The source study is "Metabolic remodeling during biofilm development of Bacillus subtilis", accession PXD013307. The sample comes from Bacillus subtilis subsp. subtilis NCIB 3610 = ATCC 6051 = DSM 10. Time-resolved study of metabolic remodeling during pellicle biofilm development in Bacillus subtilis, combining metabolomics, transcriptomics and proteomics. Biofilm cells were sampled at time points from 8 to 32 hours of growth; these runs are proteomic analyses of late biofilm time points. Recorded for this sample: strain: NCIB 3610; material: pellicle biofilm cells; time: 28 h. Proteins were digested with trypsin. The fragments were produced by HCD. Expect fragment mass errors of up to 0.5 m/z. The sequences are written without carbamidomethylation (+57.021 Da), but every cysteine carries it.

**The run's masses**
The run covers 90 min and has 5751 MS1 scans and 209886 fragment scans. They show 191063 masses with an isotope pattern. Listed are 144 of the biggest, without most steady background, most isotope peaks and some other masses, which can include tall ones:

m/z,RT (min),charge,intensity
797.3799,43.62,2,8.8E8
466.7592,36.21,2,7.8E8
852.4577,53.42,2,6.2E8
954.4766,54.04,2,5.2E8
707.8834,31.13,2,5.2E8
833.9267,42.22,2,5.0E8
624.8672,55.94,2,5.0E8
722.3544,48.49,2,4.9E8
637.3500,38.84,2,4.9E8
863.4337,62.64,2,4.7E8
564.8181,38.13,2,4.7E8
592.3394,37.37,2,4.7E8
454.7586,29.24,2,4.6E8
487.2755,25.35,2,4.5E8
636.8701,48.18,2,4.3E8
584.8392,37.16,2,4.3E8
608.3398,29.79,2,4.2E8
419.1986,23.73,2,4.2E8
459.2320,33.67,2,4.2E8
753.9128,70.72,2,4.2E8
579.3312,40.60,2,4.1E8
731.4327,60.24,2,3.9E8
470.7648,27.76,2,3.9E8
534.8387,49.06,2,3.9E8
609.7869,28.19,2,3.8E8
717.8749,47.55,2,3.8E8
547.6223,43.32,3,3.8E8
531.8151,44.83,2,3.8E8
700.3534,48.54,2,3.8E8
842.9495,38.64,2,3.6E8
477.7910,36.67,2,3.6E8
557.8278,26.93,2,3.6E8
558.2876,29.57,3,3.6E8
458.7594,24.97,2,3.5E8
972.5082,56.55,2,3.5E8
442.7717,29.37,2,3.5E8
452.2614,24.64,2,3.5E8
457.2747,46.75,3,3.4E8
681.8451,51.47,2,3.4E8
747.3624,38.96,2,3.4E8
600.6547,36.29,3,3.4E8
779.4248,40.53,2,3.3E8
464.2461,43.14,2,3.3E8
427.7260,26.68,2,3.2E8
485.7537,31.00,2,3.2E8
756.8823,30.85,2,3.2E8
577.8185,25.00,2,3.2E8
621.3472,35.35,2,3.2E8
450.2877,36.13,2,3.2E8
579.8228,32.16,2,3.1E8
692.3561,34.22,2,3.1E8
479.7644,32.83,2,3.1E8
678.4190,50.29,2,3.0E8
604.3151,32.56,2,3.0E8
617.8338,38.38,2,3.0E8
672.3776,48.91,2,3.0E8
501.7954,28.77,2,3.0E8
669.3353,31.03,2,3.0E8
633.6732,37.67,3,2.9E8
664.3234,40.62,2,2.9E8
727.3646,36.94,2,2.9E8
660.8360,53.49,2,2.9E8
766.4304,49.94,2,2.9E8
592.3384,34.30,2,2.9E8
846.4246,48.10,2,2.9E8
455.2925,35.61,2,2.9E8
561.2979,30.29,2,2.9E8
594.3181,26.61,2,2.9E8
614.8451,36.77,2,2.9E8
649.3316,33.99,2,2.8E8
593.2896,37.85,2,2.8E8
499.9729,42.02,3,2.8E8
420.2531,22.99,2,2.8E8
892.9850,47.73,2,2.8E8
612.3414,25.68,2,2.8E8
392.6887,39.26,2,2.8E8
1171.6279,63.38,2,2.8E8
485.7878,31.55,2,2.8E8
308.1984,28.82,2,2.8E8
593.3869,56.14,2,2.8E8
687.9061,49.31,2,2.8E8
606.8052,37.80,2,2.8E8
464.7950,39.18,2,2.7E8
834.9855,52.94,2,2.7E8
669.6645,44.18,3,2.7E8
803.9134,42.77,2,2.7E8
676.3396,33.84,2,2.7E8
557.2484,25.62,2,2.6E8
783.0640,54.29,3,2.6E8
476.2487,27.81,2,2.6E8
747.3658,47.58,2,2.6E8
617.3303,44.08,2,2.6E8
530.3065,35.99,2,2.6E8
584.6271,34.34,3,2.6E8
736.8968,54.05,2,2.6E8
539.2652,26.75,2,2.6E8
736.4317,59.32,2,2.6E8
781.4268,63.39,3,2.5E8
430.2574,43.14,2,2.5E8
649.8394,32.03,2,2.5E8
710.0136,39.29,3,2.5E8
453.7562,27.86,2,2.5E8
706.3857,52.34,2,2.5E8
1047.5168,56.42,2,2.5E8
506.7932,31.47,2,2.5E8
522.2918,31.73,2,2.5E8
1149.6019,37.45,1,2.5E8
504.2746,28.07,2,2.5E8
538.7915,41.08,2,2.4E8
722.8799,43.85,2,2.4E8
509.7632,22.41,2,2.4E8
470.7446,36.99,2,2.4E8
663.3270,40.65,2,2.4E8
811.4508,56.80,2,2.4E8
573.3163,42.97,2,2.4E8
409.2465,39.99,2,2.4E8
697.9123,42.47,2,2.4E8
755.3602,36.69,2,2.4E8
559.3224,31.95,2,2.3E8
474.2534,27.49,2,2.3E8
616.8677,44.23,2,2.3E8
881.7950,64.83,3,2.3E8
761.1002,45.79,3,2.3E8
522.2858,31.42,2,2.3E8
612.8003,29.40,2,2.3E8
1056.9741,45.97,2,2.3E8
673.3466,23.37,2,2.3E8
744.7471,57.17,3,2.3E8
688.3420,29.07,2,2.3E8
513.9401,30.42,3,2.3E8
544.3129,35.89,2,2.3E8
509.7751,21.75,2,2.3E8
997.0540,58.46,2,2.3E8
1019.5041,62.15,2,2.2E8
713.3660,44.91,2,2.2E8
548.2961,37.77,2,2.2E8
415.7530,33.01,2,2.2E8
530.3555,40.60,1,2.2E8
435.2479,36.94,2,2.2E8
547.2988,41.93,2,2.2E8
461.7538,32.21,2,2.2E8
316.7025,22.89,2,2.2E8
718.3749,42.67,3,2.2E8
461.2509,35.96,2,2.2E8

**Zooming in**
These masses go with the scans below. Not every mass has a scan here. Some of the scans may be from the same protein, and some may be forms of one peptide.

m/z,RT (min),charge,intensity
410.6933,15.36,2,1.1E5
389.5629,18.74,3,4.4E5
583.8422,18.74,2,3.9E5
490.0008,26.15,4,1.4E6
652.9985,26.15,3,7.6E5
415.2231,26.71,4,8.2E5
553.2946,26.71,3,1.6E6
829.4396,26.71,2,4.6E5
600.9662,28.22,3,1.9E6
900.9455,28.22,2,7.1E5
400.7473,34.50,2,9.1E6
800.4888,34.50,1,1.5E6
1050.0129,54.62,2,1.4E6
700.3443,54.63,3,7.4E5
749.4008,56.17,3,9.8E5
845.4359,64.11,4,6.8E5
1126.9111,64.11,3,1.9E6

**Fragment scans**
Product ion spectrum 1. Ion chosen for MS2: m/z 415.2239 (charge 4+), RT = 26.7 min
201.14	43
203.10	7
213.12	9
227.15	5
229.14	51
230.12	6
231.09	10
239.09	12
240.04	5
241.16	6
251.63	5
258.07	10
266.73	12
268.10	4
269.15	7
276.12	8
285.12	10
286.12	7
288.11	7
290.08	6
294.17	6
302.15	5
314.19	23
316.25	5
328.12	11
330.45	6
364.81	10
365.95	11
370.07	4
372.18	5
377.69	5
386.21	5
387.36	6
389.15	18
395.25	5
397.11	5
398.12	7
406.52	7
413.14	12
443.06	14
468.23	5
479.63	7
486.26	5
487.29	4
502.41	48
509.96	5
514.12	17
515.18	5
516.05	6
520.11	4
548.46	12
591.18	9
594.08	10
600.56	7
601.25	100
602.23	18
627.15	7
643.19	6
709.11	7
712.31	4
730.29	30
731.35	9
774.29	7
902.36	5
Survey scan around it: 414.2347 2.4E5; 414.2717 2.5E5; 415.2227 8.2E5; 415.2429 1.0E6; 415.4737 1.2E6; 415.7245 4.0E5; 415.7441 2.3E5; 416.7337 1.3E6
Peak assignments: 258.07 (y2-H2O+ or y4++) | 276.12 (y2+) | 314.19 (y5++) | 413.14 (y3+) | 514.12 (y4+) | 515.18 (y4+ iso1) | 594.08 (y9++) | 601.25 (b5-H2O+) | 602.23 (b5-H2O+ iso1) | 627.15 (y5+) | 774.29 (y6+) | 902.36 (y7+)
Top hit: LKTEFHQFITHEK - firm

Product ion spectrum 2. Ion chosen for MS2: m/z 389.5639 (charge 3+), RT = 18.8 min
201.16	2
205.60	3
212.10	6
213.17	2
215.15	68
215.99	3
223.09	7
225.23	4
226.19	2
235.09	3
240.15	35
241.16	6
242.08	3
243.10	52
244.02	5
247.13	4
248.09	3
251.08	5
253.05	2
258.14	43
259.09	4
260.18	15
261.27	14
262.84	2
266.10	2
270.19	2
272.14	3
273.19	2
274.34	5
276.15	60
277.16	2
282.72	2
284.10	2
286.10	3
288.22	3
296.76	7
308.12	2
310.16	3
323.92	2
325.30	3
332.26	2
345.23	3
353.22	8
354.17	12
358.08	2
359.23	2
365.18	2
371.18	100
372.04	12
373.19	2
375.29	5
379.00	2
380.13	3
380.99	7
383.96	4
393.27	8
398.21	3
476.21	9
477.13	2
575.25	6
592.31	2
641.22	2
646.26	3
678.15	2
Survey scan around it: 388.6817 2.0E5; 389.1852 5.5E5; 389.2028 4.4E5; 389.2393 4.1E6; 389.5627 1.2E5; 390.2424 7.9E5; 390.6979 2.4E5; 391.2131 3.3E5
Peak assignments: 365.18 (a3+) | 393.27 (b3+) | 476.21 (y4+) | 477.13 (y4+ iso1)
Top hit: RVHQAVTSLR - good

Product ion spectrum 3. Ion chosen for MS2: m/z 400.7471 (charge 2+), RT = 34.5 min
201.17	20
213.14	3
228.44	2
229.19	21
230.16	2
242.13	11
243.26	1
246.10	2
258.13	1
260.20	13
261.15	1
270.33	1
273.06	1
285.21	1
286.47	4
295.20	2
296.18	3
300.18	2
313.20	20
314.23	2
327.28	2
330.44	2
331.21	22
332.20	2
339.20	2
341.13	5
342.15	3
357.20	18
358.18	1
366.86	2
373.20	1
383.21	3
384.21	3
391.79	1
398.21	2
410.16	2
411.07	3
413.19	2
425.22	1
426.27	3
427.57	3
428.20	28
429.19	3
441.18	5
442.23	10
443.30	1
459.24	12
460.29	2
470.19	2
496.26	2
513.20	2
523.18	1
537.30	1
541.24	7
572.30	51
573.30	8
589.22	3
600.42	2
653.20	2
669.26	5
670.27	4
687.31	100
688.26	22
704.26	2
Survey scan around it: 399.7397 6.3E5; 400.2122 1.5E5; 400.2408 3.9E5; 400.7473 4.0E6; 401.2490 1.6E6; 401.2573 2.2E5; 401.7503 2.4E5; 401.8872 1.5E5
Peak assignments: 201.17 (a2+) | 229.19 (b2+) | 242.13 (y2-H2O+) | 260.20 (y2+) | 313.20 (y3-H2O+) | 331.21 (y3+) | 342.15 (b3+) | 442.23 (y4-NH3+ or a4+) | 459.24 (y4+) | 460.29 (y4+ iso1) | 541.24 (b5+) | 572.30 (y5+) | 573.30 (y5+ iso1) | 669.26 (y6-H2O+) | 687.31 (y6+) | 688.26 (y6+ iso1)
Top hit: IDLQALK - good

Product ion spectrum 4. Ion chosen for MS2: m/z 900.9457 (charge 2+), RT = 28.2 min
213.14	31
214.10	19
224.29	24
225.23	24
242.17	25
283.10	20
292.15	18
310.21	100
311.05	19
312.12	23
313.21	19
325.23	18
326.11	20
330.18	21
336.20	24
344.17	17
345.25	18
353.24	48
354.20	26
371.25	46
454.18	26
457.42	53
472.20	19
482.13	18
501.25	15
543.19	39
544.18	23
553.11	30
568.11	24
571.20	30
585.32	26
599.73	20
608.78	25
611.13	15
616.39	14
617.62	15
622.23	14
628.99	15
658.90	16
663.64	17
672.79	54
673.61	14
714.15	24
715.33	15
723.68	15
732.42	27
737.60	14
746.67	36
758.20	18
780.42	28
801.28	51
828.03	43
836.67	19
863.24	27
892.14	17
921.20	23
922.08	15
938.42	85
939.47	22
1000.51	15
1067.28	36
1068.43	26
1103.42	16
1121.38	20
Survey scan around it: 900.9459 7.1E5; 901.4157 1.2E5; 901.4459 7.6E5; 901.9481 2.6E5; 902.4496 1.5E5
Peak assignments: 224.29 (b2-H2O+) | 242.17 (b2+) | 292.15 (y2-H2O+) | 310.21 (y2+) | 353.24 (b3-H2O+) | 371.25 (b3+) | 454.18 (b4-H2O+) | 457.42 (y3+) | 472.20 (b4+) | 571.20 (b5+) | 585.32 (y4+) | 672.79 (b11++) | 714.15 (y5+) | 715.33 (y5+ iso1) | 746.67 (b12++) | 780.42 (y12++) | 801.28 (y6+) | 828.03 (b13++ or y13-H2O++) | 863.24 (b7+) | 892.14 (precursor-H2O++) | 938.42 (y7+) | 939.47 (y7+ iso1) | 1000.51 (b8+) | 1067.28 (y8+) | 1068.43 (y8+ iso1)
Top hit: KLETVYEHSEQFYK - firm

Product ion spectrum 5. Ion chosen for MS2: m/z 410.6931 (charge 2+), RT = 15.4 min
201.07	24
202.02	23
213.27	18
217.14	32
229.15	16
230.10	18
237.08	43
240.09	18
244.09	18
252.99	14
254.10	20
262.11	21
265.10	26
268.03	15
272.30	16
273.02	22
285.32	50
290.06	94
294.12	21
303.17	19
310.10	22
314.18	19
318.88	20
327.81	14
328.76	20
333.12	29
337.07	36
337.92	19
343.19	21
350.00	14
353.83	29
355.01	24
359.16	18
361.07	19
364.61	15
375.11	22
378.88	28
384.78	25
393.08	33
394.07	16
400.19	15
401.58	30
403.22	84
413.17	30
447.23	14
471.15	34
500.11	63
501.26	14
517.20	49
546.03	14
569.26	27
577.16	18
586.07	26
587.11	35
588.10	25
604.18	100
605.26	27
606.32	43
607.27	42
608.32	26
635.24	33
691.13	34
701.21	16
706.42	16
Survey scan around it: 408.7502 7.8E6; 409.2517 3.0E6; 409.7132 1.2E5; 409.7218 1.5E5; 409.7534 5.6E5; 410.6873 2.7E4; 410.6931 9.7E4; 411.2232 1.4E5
Peak assignments: 217.14 (b2+) | 290.06 (y2+) | 401.58 (precursor-H2O++) | 403.22 (y3+) | 517.20 (y4+) | 604.18 (y5+) | 605.26 (y5+ iso1) | 691.13 (y6+)
Top hit: ESSNLDR - firm

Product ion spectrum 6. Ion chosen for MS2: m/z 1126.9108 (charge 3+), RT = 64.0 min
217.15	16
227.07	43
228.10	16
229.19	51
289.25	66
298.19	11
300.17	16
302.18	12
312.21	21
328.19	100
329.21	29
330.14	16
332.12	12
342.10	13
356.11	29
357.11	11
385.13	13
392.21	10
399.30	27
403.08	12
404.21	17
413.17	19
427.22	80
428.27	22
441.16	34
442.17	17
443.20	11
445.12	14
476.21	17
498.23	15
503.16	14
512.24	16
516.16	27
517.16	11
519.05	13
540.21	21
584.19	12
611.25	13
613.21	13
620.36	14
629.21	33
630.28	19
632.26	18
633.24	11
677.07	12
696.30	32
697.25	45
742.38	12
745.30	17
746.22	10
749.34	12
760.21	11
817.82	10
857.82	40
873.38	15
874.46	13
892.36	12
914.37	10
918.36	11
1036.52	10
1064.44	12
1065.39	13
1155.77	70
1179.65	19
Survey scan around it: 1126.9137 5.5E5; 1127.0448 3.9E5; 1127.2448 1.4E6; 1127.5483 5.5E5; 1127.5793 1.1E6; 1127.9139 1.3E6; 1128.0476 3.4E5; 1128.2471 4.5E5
Peak assignments: 227.07 (b2+) | 289.25 (y2+) | 298.19 (b3+) | 404.21 (y3+) | 413.17 (b4+) | 503.16 (y4+) | 611.25 (b6-H2O+) | 629.21 (b6+) | 632.26 (y5+) | 696.30 (y11++) | 742.38 (b7+) | 745.30 (y6+) | 746.22 (y6+ iso1) | 873.38 (y7+) | 1036.52 (y8+)
Top hit: ILADSEIQSLGPFFLDAGIPEEYKLEVDNR - good

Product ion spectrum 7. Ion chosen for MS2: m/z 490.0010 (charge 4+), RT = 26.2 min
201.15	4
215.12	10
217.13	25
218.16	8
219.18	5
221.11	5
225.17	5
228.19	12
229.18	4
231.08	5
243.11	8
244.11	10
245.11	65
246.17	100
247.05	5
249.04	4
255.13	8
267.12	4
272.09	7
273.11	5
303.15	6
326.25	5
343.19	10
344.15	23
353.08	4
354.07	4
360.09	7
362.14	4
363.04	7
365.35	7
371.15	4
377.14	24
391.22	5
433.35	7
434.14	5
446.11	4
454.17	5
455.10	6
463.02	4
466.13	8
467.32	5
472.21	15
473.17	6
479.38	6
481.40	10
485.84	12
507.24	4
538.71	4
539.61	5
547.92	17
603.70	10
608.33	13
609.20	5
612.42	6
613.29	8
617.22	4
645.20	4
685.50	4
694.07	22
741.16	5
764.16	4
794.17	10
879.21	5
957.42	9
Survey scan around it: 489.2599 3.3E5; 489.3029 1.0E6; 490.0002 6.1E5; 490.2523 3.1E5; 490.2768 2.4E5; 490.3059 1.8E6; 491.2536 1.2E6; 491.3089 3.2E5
Relative to scan 4, the neutral mass is about 156.10 Da heavier. The peaks in common include that scan's b4+. Shifted by that mass: that scan's y2+ to 466.13 (y3+ here), y3+ to 613.29 (y4+ here), y6+ to 957.42 (y7+ here).
Peak assignments: 303.15 (y2+) | 343.19 (a3+) | 454.17 (b4-H2O+) | 466.13 (y3+) | 472.21 (b4+) | 473.17 (b4+ iso1) | 479.38 (y7++) | 485.84 (precursor-H2O++++) | 547.92 (y8++) | 603.70 (y9-NH3++ or y9-H2O++) | 612.42 (y9++) | 613.29 (y4+) | 694.07 (y10++) | 794.17 (y12++) | 957.42 (y7+)
Top hit: KLETVYEHSEQFYKR - firm

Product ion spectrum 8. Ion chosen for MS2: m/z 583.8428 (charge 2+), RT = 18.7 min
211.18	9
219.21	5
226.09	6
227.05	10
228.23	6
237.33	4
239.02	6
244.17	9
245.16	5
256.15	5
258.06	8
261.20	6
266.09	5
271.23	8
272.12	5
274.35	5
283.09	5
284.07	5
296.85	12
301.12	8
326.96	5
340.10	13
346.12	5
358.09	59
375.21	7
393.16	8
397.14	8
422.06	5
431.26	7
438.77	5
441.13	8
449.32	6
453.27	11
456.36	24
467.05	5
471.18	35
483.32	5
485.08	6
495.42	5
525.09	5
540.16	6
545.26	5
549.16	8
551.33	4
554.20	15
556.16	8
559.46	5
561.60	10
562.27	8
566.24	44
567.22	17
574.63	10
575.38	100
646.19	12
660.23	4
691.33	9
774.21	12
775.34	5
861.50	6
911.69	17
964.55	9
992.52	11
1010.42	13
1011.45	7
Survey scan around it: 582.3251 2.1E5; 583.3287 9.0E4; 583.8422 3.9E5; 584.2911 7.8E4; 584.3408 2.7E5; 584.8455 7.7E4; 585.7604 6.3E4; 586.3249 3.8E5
Peak assignments: 239.02 (b2-NH3+) | 256.15 (b2+) | 296.85 (b5++) | 358.09 (y3-NH3+) | 393.16 (b3+) | 456.36 (y8++) | 574.63 (precursor-H2O++) | 575.38 (y5+) | 646.19 (y6+) | 691.33 (b6+) | 774.21 (y7+ or b7-H2O+) | 861.50 (b8-H2O+) | 911.69 (y8+) | 964.55 (a9+) | 992.52 (b9+) | 1010.42 (y9+) | 1011.45 (y9+ iso1)
Top hit: RVHQAVTSLR - firm

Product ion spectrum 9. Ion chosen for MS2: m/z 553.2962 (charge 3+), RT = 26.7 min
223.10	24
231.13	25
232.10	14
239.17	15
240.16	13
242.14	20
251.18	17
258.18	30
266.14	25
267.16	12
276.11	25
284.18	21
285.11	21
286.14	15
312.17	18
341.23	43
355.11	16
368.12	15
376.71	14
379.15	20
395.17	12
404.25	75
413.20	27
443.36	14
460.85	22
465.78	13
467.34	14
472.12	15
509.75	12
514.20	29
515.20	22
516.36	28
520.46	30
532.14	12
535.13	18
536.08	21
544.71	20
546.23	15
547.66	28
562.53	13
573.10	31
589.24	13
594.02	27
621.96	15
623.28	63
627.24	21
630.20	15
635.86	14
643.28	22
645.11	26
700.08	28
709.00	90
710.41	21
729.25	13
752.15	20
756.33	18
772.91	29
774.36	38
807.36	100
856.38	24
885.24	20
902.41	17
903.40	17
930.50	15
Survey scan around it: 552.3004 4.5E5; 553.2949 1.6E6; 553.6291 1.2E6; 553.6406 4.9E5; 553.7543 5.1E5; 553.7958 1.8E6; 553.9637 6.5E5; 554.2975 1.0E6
Same neutral mass as scan 1, at another charge and at about the same time. Shared peaks include scan 1's y2+, y3+, y4+, y5+, y6+, y7+ and y9++.
Peak assignments: 242.14 (b2+) | 276.11 (y2+) | 395.17 (y3-H2O+) | 413.20 (y3+) | 472.12 (b4+) | 514.20 (y4+) | 516.36 (b8++) | 520.46 (y8++) | 573.10 (b9++) | 594.02 (y9++) | 623.28 (b10++) | 627.24 (y5+) | 709.00 (y11++) | 756.33 (b6+ or b12++) | 772.91 (y12++) | 774.36 (y6+) | 902.41 (y7+)
Top hit: LKTEFHQFITHEK - firm

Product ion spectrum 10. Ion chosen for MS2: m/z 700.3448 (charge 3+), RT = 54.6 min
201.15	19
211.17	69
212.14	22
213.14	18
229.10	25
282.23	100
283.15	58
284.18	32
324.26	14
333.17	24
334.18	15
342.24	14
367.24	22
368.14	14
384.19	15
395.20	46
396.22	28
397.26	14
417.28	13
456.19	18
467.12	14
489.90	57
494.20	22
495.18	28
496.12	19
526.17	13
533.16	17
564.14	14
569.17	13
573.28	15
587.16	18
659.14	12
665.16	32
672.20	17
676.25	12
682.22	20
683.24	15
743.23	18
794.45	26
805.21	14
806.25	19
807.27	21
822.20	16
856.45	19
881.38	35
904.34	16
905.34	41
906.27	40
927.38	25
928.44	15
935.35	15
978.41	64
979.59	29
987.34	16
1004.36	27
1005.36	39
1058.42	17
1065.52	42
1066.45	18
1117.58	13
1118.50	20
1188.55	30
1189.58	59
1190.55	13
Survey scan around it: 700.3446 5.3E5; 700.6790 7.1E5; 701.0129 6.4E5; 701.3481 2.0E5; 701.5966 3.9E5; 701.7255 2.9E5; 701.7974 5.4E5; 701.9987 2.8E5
Peak assignments: 333.17 (y5++) | 417.28 (y3+) | 489.90 (y8++) | 533.16 (y9++) | 564.14 (y4+) | 659.14 (b5+) | 665.16 (y5+) | 794.45 (y6+) | 881.38 (y7+) | 935.35 (b7+) | 978.41 (y8+) | 979.59 (y8+ iso1) | 1065.52 (y9+) | 1066.45 (y9+ iso1)
Top hit: YFQGYYLVSPSETFLER - firm

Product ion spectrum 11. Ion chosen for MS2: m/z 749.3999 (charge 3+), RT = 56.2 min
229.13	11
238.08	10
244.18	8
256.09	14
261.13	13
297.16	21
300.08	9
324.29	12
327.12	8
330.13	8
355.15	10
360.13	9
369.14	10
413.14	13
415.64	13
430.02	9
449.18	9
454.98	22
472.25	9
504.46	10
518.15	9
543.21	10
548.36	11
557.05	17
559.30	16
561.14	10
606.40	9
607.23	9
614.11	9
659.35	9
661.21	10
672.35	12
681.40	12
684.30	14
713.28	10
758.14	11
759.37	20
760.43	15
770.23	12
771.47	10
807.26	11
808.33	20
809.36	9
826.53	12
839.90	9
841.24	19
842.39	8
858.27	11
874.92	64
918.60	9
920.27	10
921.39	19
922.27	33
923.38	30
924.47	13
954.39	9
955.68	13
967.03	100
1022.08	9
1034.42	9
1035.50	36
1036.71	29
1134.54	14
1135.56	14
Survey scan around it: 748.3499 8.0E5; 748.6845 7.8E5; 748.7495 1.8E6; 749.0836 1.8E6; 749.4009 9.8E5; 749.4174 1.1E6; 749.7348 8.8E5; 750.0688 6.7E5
Peak assignments: 472.25 (y4+) | 559.30 (y5+) | 606.40 (b11++) | 672.35 (y6+) | 759.37 (y7+) | 874.92 (y15++) | 922.27 (y8+) | 1035.50 (y9+) | 1134.54 (y10+)
Top hit: VSQPSPSYEHVLYSISLLAR - good

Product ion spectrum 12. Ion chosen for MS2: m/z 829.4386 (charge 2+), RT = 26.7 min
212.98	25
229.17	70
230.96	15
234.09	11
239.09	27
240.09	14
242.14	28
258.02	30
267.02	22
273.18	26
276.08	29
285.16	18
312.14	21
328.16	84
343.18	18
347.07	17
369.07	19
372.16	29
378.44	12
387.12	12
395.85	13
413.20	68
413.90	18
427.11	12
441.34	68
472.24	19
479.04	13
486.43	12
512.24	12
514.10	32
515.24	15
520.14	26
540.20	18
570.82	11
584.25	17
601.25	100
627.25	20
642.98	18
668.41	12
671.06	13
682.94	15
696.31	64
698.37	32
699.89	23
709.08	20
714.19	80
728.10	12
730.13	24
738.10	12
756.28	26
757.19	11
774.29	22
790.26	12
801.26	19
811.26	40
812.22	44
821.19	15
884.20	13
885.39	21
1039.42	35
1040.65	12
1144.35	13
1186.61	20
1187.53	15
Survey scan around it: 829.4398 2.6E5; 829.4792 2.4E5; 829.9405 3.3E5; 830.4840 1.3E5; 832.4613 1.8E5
Same neutral mass as scan 1, in a different charge state and at about the same time. Shared peaks include scan 1's y2+, y3+, y4+, y5+ and y6+.
Peak assignments: 242.14 (b2+) | 258.02 (y2-H2O+) | 276.08 (y2+) | 343.18 (b3+) | 413.20 (y3+) | 472.24 (b4+) | 514.10 (y4+) | 515.24 (y4+ iso1) | 520.14 (y8++) | 601.25 (b5-H2O+) | 627.25 (y5+) | 756.28 (b6+) | 757.19 (b6+ iso1) | 774.29 (y6+) | 885.39 (y7-NH3+) | 1039.42 (y8+) | 1186.61 (y9+) | 1187.53 (y9+ iso1)
Top hit: LKTEFHQFITHEK - firm

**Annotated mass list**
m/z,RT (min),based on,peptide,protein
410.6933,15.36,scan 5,ESSNLDR,ykuI
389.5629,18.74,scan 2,RVHQAVTSLR,ykuI
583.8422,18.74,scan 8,RVHQAVTSLR,ykuI
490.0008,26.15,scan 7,KLETVYEHSEQFYKR,ykuI
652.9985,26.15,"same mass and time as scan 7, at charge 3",KLETVYEHSEQFYKR,ykuI
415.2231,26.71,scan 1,LKTEFHQFITHEK,ykuI
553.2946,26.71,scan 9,LKTEFHQFITHEK,ykuI
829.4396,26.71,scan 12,LKTEFHQFITHEK,ykuI
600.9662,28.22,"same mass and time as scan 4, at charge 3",KLETVYEHSEQFYK,ykuI
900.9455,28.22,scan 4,KLETVYEHSEQFYK,ykuI
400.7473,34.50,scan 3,IDLQALK,ykuI
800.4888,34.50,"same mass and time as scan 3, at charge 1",IDLQALK,ykuI
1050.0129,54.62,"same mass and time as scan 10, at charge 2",YFQGYYLVSPSETFLER,ykuI
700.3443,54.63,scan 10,YFQGYYLVSPSETFLER,ykuI
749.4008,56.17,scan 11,VSQPSPSYEHVLYSISLLAR,ykuI
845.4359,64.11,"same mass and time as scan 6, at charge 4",ILADSEIQSLGPFFLDAGIPEEYKLEVDNR,ykuI
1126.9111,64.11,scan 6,ILADSEIQSLGPFFLDAGIPEEYKLEVDNR,ykuI

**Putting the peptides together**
- Scans 1, 2, 3, 4, 5, 6, 7, 8, 9, 10, 11 and 12: 9 peptides of Uncharacterized EAL-domain containing protein YkuI (ykuI, O35014). These scans cover residues 38-67, 157-163, 174-200, 227-243, 250-262 and 264-287 of its 407 residues.